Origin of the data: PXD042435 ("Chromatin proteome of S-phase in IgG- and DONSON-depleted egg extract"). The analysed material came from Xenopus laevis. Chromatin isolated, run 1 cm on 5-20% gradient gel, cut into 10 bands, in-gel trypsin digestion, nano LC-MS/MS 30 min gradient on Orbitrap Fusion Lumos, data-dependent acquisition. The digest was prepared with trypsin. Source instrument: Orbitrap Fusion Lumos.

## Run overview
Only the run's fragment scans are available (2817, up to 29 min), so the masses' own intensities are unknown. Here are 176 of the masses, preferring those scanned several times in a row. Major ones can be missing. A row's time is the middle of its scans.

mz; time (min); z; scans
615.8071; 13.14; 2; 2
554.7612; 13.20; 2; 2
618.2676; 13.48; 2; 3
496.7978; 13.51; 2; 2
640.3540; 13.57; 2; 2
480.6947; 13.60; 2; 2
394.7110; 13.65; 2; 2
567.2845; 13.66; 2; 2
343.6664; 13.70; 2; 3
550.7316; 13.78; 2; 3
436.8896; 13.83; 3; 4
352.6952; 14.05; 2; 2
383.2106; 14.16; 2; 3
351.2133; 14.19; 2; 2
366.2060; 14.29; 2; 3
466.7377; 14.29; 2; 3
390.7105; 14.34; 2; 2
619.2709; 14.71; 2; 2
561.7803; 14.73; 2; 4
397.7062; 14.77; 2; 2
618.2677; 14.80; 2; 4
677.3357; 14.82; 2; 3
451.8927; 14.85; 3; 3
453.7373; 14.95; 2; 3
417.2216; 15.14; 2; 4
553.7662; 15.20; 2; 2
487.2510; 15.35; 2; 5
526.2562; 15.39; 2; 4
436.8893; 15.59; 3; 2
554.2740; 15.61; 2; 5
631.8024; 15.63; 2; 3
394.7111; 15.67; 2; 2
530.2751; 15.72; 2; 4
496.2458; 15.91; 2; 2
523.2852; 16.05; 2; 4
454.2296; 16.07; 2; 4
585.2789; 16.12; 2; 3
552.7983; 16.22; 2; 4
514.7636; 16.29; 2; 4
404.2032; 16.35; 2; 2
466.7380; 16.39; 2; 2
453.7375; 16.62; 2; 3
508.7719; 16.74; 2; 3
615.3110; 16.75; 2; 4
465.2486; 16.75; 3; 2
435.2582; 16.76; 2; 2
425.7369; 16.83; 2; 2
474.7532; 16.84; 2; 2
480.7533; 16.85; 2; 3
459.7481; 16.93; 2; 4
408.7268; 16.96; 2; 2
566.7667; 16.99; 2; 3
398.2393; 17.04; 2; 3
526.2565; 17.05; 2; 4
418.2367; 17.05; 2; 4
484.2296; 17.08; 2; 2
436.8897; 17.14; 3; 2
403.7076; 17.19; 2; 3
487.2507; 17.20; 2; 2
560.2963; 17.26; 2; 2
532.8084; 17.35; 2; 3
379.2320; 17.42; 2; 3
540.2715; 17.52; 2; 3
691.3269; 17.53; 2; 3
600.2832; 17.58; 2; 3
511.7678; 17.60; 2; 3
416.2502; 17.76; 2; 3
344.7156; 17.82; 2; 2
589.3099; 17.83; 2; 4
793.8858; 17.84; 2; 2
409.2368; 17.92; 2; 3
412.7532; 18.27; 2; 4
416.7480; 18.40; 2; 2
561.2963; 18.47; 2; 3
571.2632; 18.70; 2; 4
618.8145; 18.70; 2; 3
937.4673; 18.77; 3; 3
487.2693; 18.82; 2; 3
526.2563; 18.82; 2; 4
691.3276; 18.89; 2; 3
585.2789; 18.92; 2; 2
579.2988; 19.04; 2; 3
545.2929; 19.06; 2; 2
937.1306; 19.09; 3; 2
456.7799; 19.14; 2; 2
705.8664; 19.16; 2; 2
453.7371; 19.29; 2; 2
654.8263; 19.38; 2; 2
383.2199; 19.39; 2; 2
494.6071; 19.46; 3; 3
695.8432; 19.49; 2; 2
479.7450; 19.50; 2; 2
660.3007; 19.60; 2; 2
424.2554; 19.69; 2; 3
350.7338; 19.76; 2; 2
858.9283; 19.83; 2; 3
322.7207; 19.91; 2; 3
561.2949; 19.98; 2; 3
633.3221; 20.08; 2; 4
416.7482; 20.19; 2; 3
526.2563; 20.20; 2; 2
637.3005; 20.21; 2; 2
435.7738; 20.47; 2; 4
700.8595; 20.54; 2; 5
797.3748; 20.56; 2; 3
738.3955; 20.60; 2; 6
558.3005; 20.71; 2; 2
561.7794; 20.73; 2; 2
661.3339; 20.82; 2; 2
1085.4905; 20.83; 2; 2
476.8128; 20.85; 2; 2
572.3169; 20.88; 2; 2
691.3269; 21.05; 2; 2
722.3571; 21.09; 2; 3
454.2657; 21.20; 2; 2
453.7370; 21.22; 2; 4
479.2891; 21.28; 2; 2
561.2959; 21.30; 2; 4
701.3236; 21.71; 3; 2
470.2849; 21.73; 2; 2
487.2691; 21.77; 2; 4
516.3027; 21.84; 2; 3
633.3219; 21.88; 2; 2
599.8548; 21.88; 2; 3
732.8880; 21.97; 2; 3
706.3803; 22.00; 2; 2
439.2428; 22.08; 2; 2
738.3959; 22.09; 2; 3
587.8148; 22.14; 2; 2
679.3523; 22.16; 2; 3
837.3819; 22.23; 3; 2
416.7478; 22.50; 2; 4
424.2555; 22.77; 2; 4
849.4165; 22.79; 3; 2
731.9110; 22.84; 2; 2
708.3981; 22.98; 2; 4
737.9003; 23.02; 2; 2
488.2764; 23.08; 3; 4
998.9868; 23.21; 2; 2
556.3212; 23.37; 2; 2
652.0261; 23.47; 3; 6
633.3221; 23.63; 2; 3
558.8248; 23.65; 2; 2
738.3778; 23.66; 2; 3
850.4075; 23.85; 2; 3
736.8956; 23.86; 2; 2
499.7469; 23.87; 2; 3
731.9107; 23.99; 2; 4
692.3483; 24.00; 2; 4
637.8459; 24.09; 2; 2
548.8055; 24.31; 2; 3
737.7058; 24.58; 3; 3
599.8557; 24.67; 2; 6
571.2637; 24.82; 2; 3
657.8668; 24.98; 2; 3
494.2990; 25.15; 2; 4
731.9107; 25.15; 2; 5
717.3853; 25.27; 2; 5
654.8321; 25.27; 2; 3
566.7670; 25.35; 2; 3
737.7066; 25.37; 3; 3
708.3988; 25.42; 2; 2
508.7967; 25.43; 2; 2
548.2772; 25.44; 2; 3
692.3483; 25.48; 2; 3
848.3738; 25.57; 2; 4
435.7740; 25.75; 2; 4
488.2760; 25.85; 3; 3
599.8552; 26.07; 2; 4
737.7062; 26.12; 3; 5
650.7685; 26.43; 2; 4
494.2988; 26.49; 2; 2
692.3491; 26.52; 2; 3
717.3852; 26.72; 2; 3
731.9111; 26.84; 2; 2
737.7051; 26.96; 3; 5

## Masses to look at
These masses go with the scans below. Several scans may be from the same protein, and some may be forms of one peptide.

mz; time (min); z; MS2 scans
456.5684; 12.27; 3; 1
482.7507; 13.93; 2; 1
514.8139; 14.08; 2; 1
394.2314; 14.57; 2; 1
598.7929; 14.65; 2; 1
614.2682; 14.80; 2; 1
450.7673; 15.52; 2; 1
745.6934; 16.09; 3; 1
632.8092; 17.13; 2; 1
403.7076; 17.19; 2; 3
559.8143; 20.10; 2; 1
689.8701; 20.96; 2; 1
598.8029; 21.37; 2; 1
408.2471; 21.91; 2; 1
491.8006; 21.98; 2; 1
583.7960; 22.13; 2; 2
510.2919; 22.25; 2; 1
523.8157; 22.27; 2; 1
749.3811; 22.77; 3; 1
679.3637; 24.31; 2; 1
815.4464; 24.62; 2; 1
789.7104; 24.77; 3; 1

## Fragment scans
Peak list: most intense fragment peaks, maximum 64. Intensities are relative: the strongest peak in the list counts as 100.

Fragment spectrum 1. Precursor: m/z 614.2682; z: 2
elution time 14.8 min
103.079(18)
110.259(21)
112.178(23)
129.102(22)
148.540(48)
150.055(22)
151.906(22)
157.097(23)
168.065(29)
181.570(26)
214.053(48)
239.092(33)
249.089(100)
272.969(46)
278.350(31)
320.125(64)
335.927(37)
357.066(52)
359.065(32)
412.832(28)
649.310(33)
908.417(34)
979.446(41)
Fragment annotation: 249.089: b2, 320.125: b3, 649.310: y5, 908.417: y7, 979.446: y8
Top hit: TM(ox)AMQSLC(cam)NR
Reliability: fairly confident, 90%
Source protein: Nuclear pore complex protein Nup85 (nup85, Q68FJ0)

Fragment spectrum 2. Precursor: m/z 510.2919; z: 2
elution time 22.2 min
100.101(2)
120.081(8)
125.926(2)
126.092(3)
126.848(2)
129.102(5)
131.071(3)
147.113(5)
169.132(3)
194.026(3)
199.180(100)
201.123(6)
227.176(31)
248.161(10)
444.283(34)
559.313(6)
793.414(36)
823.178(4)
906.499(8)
Fragment annotation: 120.081: F immonium, 129.102: y1-H2O, 147.113: y1, 199.180: a2, 201.123: int LS, 227.176: b2, 248.161: y2, 444.283: y4, 559.313: y5, 793.414: y7, 906.499: y8
Top hit: ILSFDPVTK
Reliability: confident, 99%
Source protein: Coilin (coil, Q09003)

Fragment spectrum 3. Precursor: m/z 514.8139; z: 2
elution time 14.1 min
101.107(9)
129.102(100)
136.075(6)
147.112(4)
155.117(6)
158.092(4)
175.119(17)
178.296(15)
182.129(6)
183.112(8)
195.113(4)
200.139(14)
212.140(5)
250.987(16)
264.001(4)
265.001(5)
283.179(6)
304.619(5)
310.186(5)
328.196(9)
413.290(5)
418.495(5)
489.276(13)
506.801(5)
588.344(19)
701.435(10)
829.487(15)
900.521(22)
Fragment annotation: 101.107: a1, 158.092: y1-NH3, 175.119: y1, 182.129: b2-H2O, 183.112: b2-NH3, 200.139: b2, 212.140: b4-H2O^2+, 310.186: b3-H2O, 328.196: b3, 489.276: y4, 588.344: y5, 829.487: y7, 900.521: y8
Top hit: KAQLVQVSR
Reliability: confident, 99%
Source protein: Nuclear pore complex protein Nup85 (nup85, Q68FJ0)

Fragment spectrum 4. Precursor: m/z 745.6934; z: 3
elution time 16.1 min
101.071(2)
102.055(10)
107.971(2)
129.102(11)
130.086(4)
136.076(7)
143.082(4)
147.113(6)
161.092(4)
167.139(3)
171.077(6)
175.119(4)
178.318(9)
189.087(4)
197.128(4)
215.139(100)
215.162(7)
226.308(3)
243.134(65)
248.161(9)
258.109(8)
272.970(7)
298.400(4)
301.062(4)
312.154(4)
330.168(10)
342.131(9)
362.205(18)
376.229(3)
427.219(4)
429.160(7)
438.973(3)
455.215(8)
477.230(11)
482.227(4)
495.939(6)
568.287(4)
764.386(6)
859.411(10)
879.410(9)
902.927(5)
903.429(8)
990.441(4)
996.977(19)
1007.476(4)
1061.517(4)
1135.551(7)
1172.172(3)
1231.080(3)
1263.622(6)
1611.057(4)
Fragment annotation: 101.071: Q immonium, 102.055: E immonium, 129.102: y1-H2O, 130.086: y1-NH3, 147.113: y1, 161.092: int ST-CO, 171.077: int ST-H2O, 189.087: int ST, 215.139: a2, 243.134: b2, 248.161: y2, 312.154: b3-H2O, 330.168: b3, 342.131: int PDE, 362.205: y3, 429.160: int SPDE, 455.215: int PDEI, 477.230: y4, 568.287: y10^2+, 764.386: y7, 859.411: y15^2+, 879.410: y8, 902.927: y16^2+, 903.429: y16^2+ isotope, 990.441: y9-NH3, 996.977: y18^2+, 1007.476: y9, 1135.551: y10, 1263.622: y11
Top hit: LESTSPDEIQKQDSSIDNTK
Reliability: confident, 99%
Source protein: Nuclear pore complex protein Nup85 (nup85, Q68FJ0)

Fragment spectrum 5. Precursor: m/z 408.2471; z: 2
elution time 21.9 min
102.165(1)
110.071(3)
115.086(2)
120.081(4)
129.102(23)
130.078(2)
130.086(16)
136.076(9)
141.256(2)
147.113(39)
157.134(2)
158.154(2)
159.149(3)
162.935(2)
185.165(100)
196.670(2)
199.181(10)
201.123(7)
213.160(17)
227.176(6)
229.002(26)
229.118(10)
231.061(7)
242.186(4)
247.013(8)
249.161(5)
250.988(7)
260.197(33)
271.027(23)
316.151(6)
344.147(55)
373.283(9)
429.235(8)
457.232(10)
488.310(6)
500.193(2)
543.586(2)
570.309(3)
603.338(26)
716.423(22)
Fragment annotation: 129.102: y1-H2O, 130.086: y1-NH3, 147.113: y1, 185.165: a2, 199.181: int LL-CO, 201.123: int LD-CO, 213.160: b2, 227.176: int LL, 229.118: int LD, 231.061: int DD, 242.186: y2-H2O, 260.197: y2, 344.147: int LDD, 373.283: y3, 457.232: int LDDL, 488.310: y4, 603.338: y5, 716.423: y6
Top hit: VLDDLLK
Reliability: confident, 99%
Source protein: Nuclear pore complex protein Nup85 (nup85, Q68FJ0)

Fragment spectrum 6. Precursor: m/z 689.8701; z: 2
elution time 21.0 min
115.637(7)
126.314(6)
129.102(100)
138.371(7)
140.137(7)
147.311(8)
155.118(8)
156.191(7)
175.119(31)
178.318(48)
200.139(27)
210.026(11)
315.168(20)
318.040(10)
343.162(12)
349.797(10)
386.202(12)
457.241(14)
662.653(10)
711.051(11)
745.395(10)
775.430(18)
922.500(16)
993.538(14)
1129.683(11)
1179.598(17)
Fragment annotation: 175.119: y1, 200.139: b2, 315.168: b3, 386.202: b4, 457.241: b5, 775.430: y7, 922.500: y8, 993.538: y9, 1179.598: y11
Top hit: AKDAAFATLISDR
Reliability: confident, 99%
Source protein: Nuclear pore complex protein Nup85 (nup85, Q68FJ0)

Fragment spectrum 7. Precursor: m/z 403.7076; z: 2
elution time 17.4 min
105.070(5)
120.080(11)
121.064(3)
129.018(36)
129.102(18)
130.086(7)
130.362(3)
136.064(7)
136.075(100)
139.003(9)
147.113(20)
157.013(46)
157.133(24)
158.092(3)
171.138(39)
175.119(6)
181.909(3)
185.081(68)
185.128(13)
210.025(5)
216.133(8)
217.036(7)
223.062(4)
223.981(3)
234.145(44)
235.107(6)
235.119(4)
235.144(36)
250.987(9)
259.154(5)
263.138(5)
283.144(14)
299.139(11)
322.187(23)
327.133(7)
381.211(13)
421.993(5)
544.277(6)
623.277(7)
Fragment annotation: none made
Top hit: no reliable match

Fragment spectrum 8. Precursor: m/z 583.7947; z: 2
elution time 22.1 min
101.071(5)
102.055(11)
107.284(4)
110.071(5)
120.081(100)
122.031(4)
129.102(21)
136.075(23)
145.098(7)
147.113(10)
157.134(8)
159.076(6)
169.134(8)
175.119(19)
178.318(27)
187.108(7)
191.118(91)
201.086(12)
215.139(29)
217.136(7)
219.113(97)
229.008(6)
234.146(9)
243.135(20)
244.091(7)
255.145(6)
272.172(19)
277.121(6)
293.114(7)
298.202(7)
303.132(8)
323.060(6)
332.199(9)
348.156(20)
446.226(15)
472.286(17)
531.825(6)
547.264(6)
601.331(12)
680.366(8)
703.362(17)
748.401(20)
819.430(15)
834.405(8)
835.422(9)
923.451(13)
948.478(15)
Fragment annotation: 102.055: E immonium, 120.081: F immonium, 175.119: y1, 191.118: a2, 201.086: int AE, 219.113: b2, 255.145: y2-NH3, 272.172: y2, 277.121: int FE, 348.156: b3, 472.286: y4, 601.331: y5, 748.401: y6, 819.430: y7, 948.478: y8
Top hit: FAEAFESIPR
Reliability: confident, 99%
Source protein: T-complex protein 1 subunit theta (cct8.L, A0A8J0UAE2)

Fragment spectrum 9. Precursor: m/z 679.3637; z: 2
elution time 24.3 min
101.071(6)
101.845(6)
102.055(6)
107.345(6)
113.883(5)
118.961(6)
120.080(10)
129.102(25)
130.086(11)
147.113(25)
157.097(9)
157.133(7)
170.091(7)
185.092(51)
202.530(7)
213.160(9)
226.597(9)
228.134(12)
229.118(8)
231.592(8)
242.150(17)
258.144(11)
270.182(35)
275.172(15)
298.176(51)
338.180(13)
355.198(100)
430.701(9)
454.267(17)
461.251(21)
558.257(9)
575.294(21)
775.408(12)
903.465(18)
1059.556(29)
Fragment annotation: none made
Top hit: no confident match

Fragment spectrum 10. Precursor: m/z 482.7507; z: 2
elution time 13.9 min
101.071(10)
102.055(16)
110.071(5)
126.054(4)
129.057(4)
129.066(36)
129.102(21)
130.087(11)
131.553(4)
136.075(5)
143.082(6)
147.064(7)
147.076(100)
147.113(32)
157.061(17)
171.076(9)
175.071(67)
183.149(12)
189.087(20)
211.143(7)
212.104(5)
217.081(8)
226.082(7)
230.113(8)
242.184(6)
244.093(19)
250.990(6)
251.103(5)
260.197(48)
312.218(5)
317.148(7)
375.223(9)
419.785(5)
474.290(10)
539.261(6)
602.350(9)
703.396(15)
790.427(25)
Fragment annotation: 101.071: Q immonium, 129.102: y1-H2O, 130.087: y1-NH3, 147.076: a2, 147.113: y1, 157.061: b2-H2O, 171.076: int ST-H2O, 175.071: b2, 189.087: int ST, 212.104: int TQ-H2O, 230.113: int TQ, 242.184: y2-H2O, 244.093: b3-H2O, 260.197: y2, 375.223: y3, 474.290: y4, 602.350: y5, 703.396: y6, 790.427: y7
Top hit: SSSTQVDLK
Reliability: confident, 99%
Source protein: Coilin (coil, Q09003)

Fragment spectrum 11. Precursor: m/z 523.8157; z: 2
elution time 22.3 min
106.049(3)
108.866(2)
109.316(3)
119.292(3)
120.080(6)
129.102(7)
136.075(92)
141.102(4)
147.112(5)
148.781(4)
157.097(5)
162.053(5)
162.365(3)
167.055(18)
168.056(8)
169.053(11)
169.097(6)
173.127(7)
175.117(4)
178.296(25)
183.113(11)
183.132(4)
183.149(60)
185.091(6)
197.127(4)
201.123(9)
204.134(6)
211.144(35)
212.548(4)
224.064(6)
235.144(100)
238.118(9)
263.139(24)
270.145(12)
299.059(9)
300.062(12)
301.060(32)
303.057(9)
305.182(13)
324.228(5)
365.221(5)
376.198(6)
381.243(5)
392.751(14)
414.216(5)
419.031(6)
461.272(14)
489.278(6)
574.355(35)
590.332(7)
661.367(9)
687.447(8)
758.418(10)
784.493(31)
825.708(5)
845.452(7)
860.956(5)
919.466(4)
Fragment annotation: 129.102: y1-H2O, 136.075: Y immonium, 147.112: y1, 157.097: int GV, 173.127: int VT-CO, 183.113: int VT-H2O, 183.149: int PI-CO, 201.123: int VT, 204.134: y2, 211.144: int PI, 235.144: a2, 263.139: b2, 305.182: y3, 324.228: int PIL, 392.751: y8^2+, 461.272: y5, 574.355: y6, 687.447: y7, 784.493: y8
Top hit: VYPILGVTGK
Reliability: confident, 99%
Source protein: Upk1b-prov protein (upk1a.S, Q6DDY2)

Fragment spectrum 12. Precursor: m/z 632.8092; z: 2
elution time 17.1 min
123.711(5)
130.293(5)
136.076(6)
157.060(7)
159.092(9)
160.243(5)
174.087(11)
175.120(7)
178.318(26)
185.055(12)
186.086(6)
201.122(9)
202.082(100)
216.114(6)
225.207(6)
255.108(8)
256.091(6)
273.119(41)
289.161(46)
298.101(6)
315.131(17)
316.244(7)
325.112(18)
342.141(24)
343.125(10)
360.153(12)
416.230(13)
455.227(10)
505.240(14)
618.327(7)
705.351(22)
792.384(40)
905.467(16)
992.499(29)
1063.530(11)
Fragment annotation: 174.087: a2, 175.120: y1, 185.055: b2-NH3, 186.086: int NA, 201.122: int SL, 202.082: b2, 255.108: b3-H2O, 256.091: b3-NH3, 273.119: b3, 289.161: y2, 342.141: b4-H2O, 343.125: b4-NH3, 360.153: b4, 455.227: b5-H2O, 505.240: y4, 705.351: y6, 792.384: y7, 905.467: y8, 992.499: y9, 1063.530: y10
Top hit: SNASLSSLTDNR
Reliability: confident, 99%
Source protein: Coilin (coil, Q09003)

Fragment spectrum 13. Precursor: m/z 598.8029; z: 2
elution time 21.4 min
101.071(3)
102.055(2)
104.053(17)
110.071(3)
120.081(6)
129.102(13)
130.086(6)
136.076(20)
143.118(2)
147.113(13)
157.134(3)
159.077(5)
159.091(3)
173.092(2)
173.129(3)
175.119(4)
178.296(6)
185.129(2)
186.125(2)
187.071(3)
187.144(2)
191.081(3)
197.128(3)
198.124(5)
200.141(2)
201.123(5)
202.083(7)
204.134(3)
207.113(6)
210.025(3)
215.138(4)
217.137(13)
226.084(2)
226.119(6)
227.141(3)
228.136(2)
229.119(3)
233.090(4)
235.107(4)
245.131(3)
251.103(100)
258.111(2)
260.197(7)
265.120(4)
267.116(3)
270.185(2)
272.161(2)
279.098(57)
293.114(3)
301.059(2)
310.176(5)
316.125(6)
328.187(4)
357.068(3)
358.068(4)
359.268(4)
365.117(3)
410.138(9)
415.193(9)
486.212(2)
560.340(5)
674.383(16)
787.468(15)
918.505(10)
Fragment annotation: 104.053: M immonium, 129.102: y1-H2O, 130.086: y1-NH3, 136.076: Y immonium, 147.113: y1, 200.141: int IN-CO, 202.083: int NS, 217.137: int MI-CO, 228.136: int IN, 245.131: int MI, 251.103: a2, 260.197: y2, 272.161: y5-NH3^2+, 279.098: b2, 316.125: int NSN, 359.268: y3, 410.138: b3, 415.193: int NSNV, 560.340: y5, 674.383: y6, 787.468: y7, 918.505: y8
Top hit: DYMINSNVIK
Reliability: confident, 99%
Source protein: Upk1b-prov protein (upk1a.S, Q6DDY2)

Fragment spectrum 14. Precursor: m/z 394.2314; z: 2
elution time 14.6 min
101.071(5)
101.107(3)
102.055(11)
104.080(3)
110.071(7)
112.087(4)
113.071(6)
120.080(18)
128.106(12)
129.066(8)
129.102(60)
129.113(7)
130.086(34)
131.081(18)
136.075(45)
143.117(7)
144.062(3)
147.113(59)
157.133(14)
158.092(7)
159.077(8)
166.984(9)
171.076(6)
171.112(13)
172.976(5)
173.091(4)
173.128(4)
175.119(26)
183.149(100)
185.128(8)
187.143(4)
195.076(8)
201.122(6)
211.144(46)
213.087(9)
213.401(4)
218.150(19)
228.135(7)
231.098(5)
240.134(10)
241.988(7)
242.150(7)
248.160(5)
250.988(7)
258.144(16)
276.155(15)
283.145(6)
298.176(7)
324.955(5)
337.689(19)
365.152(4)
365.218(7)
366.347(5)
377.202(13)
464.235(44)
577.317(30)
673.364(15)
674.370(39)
Fragment annotation: 101.107: K immonium, 102.055: E immonium, 129.102: y1-H2O, 130.086: y1-NH3, 147.113: y1, 173.128: int LS-CO, 183.149: a2, 201.122: int LS, 211.144: b2, 213.087: int TE-H2O, 231.098: int TE, 258.144: y2-H2O, 276.155: y2, 298.176: int PLS, 337.689: y6^2+, 377.202: y3, 464.235: y4, 577.317: y5, 674.370: y6
Top hit: IPLSTEK
Reliability: confident, 99%
Source protein: Nuclear pore complex protein Nup85 (nup85, Q68FJ0)

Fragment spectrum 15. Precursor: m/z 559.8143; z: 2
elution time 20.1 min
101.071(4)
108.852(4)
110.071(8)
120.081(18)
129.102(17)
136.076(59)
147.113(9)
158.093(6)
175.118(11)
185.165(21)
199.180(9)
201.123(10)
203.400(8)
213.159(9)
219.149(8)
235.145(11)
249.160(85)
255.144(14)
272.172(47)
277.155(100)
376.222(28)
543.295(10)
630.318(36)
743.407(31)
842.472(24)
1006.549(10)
Fragment annotation: 136.076: Y immonium, 158.093: y1-NH3, 175.118: y1, 185.165: int VI-CO, 201.123: int IS, 213.159: int VI, 249.160: a2, 255.144: y2-NH3, 272.172: y2, 277.155: b2, 376.222: b3, 543.295: y5, 630.318: y6, 743.407: y7, 842.472: y8
Top hit: IYVISAAEPR
Reliability: confident, 99%
Source protein: Aspartate--tRNA ligase, cytoplasmic (dars1.L, A0A8J0TR49)

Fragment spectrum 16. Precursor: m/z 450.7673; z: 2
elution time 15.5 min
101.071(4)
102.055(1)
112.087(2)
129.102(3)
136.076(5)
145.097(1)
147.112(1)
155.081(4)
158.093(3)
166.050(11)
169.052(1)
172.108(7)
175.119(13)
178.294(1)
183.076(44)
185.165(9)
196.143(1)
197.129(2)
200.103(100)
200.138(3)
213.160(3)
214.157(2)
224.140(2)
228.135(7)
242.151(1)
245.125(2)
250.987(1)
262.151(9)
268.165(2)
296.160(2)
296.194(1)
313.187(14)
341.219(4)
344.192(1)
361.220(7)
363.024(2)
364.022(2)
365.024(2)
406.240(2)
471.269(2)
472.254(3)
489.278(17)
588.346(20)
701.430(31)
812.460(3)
Against scan 3, this peptide measures about 128.09 Da lighter. The peaks in common include that scan's y1, y4 and y5. Moved by the same mass: scan 3's b3 to 200.103 (b2 here).
Fragment annotation: 101.071: Q immonium, 112.087: R-NH3 immonium, 158.093: y1-NH3, 172.108: a2, 175.119: y1, 183.076: b2-NH3, 185.165: int LV-CO, 200.103: b2, 200.138: int VQ-CO, 213.160: int LV, 214.157: int QL-CO, 228.135: int VQ, 242.151: int QL, 245.125: y2-NH3, 262.151: y2, 296.160: b3-NH3, 313.187: b3, 341.219: int QLV, 344.192: y3-NH3, 361.220: y3, 406.240: y7-H2O^2+, 471.269: y4-H2O, 472.254: y4-NH3, 489.278: y4, 588.346: y5, 701.430: y6, 812.460: y7-NH3
Top hit: AQLVQVSR
Reliability: confident, 99%
Source protein: Nuclear pore complex protein Nup85 (nup85, Q68FJ0)

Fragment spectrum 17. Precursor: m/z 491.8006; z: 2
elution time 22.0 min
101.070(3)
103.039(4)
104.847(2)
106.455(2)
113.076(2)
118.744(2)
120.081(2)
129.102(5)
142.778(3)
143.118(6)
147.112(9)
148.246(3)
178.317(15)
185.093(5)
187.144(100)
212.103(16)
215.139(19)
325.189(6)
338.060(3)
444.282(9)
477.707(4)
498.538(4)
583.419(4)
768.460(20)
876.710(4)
Fragment annotation: 129.102: y1-H2O, 147.112: y1, 185.093: int PS, 187.144: a2, 212.103: int PN, 215.139: b2, 325.189: int IPN, 444.282: y4, 768.460: y7
Top hit: TIPNLPSIK
Reliability: fairly confident, 90%
Source protein: Nuclear pore complex protein Nup50 (nup50.S, Q6DCU3)

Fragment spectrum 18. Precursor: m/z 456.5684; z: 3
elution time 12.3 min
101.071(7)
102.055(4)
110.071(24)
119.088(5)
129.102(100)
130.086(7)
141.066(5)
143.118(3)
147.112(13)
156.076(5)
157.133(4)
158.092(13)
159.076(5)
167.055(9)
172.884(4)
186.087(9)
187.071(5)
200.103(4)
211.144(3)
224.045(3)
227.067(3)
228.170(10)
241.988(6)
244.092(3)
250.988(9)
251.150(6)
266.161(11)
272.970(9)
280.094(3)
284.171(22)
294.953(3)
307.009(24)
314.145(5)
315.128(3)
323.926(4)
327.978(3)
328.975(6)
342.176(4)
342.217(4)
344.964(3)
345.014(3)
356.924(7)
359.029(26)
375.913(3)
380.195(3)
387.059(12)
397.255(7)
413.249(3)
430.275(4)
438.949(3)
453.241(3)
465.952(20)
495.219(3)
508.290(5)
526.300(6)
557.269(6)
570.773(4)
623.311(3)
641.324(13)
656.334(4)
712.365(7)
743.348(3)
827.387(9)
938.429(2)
Fragment annotation: 101.071: Q immonium, 102.055: E immonium, 110.071: H immonium, 129.102: y1-H2O, 130.086: y1-NH3, 147.112: y1, 211.144: b2-NH3, 228.170: b2, 266.161: y2-H2O, 284.171: y2, 314.145: int NAQ, 315.128: int AQD, 342.217: b3, 380.195: int ELH, 397.255: y3, 413.249: b4, 495.219: int DELH, 508.290: y4-H2O, 526.300: y4, 570.773: y10^2+, 623.311: y5-H2O, 641.324: y5, 656.334: b6, 712.365: y6, 827.387: y7, 938.429: y8-NH3
Top hit: VKNAQDADELHK
Reliability: confident, 99%
Source protein: Nuclear pore complex protein Nup50 (nup50.S, Q6DCU3)

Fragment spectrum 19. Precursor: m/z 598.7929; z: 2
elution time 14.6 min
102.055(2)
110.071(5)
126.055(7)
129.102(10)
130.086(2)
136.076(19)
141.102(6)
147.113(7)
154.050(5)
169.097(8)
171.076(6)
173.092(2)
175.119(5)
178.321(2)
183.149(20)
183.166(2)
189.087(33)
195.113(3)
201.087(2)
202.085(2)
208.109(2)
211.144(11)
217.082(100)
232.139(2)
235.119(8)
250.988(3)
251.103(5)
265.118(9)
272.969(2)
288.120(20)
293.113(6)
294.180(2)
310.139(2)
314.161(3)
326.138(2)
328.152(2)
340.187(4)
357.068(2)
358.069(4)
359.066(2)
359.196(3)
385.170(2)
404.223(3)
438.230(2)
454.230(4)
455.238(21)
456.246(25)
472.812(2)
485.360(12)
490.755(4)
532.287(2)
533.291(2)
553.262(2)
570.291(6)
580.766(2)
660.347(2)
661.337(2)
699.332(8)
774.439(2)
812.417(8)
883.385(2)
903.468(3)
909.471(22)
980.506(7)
Fragment annotation: 102.055: E immonium, 129.102: y1-H2O, 130.086: y1-NH3, 141.102: int AP-CO, 147.113: y1, 169.097: int AP, 173.092: int EA-CO, 183.149: int PI-CO, 189.087: a2, 195.113: int PP, 201.087: int EA, 211.144: int PI, 217.082: b2, 288.120: b3, 310.139: int PPD, 340.187: int PIE, 359.196: y3, 385.170: b4, 438.230: y4-H2O, 454.230: int PIEN, 455.238: y8^2+, 456.246: y4, 490.755: y9^2+, 553.262: y5-NH3, 570.291: y5, 699.332: y6, 812.417: y7, 909.471: y8, 980.506: y9
Top hit: SEAPIENPPDK
Reliability: confident, 99%
Source protein: Coilin (coil, Q09003)

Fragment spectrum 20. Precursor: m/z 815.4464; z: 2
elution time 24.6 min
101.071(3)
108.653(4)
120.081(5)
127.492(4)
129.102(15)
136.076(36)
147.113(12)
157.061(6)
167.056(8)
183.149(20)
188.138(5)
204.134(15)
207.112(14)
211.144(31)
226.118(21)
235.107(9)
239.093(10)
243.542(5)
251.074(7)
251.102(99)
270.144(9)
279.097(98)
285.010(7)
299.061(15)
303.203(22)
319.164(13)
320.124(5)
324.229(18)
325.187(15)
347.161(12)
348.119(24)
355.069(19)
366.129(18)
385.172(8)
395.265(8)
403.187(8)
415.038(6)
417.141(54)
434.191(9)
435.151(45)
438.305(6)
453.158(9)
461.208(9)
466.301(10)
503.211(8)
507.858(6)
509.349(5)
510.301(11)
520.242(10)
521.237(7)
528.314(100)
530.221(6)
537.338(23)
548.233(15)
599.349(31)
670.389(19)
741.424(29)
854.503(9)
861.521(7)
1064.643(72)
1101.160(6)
Fragment annotation: 101.071: Q immonium, 129.102: y1-H2O, 136.076: Y immonium, 147.113: y1, 183.149: int LP-CO, 204.134: y2, 211.144: int LP, 226.118: int PQ, 251.102: a2, 279.097: b2, 303.203: y3, 324.229: int LPL, 325.187: int PQV, 348.119: b3-H2O, 366.129: b3, 395.265: int PLLA, 435.151: b4-H2O, 453.158: b4, 466.301: int PLLAA, 528.314: y5, 537.338: int PLLAAA, 548.233: b5-H2O, 599.349: y6, 670.389: y7, 741.424: y8, 854.503: y9, 1064.643: y11
Top hit: DYSSLPLLAAAPQVGK
Reliability: confident, 99%
Source protein: Coilin (coil, Q09003)

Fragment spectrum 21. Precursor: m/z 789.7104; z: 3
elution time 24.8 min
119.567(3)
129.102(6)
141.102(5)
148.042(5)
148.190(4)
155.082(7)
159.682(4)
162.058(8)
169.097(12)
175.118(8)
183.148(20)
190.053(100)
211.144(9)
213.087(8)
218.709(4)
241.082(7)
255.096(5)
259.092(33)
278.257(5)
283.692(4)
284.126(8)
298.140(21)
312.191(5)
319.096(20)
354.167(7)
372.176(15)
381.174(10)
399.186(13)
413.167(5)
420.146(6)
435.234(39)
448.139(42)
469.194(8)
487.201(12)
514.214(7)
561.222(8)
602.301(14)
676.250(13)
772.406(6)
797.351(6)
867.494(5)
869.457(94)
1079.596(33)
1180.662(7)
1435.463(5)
Fragment annotation: 141.102: int PA-CO, 155.082: int PG, 162.058: a1, 169.097: int PA, 175.118: y1, 183.148: int PI-CO, 190.053: b1, 211.144: int PI, 213.087: int DP, 241.082: int EE-H2O, 255.096: b2-CH4SO, 259.092: int EE, 284.126: int DPA, 298.140: int PAE, 312.191: int TPI, 319.096: b2, 354.167: int EEL-H2O, 372.176: int EEL, 399.186: int PAET, 413.167: int DPAE, 420.146: a3, 435.234: y8^2+, 448.139: b3, 487.201: int EELD, 561.222: b4, 602.301: y5, 676.250: b5, 772.406: y7, 869.457: y8, 1079.596: y10
Top hit: (ac)-M(ox)EELDVDPAETPIPGLGQQNR
Reliability: confident, 99%
Source protein: Nuclear pore complex protein Nup85 (nup85, Q68FJ0)

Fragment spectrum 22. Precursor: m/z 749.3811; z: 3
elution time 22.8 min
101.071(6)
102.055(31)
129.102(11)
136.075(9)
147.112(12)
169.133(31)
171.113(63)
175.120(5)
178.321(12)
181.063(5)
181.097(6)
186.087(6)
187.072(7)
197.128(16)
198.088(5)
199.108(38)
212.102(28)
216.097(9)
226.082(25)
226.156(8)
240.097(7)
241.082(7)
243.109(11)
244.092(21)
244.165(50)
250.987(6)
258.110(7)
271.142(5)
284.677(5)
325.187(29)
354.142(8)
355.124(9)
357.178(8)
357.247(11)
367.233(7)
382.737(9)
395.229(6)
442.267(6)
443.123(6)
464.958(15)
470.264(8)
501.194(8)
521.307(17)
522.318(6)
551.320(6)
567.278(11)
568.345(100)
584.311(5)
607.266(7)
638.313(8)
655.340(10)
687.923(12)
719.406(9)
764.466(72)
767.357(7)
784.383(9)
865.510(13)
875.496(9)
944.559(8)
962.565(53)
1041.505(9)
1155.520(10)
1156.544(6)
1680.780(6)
Fragment annotation: 101.071: Q immonium, 102.055: E immonium, 129.102: y1-H2O, 147.112: y1, 169.133: int PV-CO, 171.113: b2, 181.097: int PT-H2O, 186.087: int NA, 187.072: int GE, 197.128: int PV, 199.108: int PT, 212.102: int PN, 216.097: int EN-CO, 226.082: int EN-H2O, 226.156: y2-H2O, 240.097: int EQ-H2O, 243.109: int QN, 244.092: int EN, 244.165: y2, 258.110: int EQ, 284.677: y5^2+, 325.187: int PNL, 357.178: int GLGE, 357.247: y3, 382.737: y7^2+, 395.229: int PTPV, 442.267: a5, 470.264: b5, 501.194: int EEQN, 521.307: int PVPNL, 551.320: y5-NH3, 567.278: b6-NH3, 568.345: y5, 638.313: b7-NH3, 655.340: b7, 764.466: y7, 767.357: b8-NH3, 784.383: b8, 865.510: y8, 944.559: y9-H2O, 962.565: y9, 1155.520: b11
Top hit: LGLGENAEEQNEPTPVPNLPK
Reliability: confident, 99%
Source protein: a variant or close relative of Regulator of chromosome condensation (rcc1, P25183)

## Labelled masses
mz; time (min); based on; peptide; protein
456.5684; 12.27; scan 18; VKNAQDADELHK; nup50.S
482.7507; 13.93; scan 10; SSSTQVDLK; coil
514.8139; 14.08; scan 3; KAQLVQVSR; nup85
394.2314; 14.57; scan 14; IPLSTEK; nup85
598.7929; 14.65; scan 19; SEAPIENPPDK; coil
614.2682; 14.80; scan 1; TM(ox)AMQSLC(cam)NR; nup85
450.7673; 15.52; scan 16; AQLVQVSR; nup85
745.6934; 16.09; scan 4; LESTSPDEIQKQDSSIDNTK; nup85
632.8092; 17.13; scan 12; SNASLSSLTDNR; coil
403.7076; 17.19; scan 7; unknown; -
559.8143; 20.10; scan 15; IYVISAAEPR; dars1.L
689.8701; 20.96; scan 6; AKDAAFATLISDR; nup85
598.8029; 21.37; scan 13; DYMINSNVIK; upk1a.S
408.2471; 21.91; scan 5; VLDDLLK; nup85
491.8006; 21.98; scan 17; TIPNLPSIK; nup50.S
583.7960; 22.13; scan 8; FAEAFESIPR; cct8.L
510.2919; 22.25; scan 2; ILSFDPVTK; coil
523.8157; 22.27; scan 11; VYPILGVTGK; upk1a.S
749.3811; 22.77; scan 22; LGLGENAEEQNEPTPVPNLPK; a variant or close relative of rcc1
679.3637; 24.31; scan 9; unknown; -
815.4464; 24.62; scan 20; DYSSLPLLAAAPQVGK; coil
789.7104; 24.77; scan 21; (ac)-M(ox)EELDVDPAETPIPGLGQQNR; nup85

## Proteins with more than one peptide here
- Scans 1, 3, 4, 5, 6, 14, 16 and 21: 8 peptides of Nuclear pore complex protein Nup85 (nup85, Q68FJ0). These scans cover residues 1-21, 95-103, 230-236, 440-446, 470-479, 491-503 and 610-629 of its 653 residues.
- Scans 2, 10, 12, 19 and 20: 5 peptides of Coilin (coil, Q09003). These scans cover residues 130-138, 182-192, 327-338, 425-440 and 465-473 of its 536 residues.
- Scans 11 and 13: 2 peptides of Upk1b-prov protein (upk1a.S, Q6DDY2). These scans cover residues 41-50 and 112-121 of its 252 residues.
- Scans 17 and 18: 2 peptides of Nuclear pore complex protein Nup50 (nup50.S, Q6DCU3). These scans cover residues 208-216 and 417-428 of its 436 residues.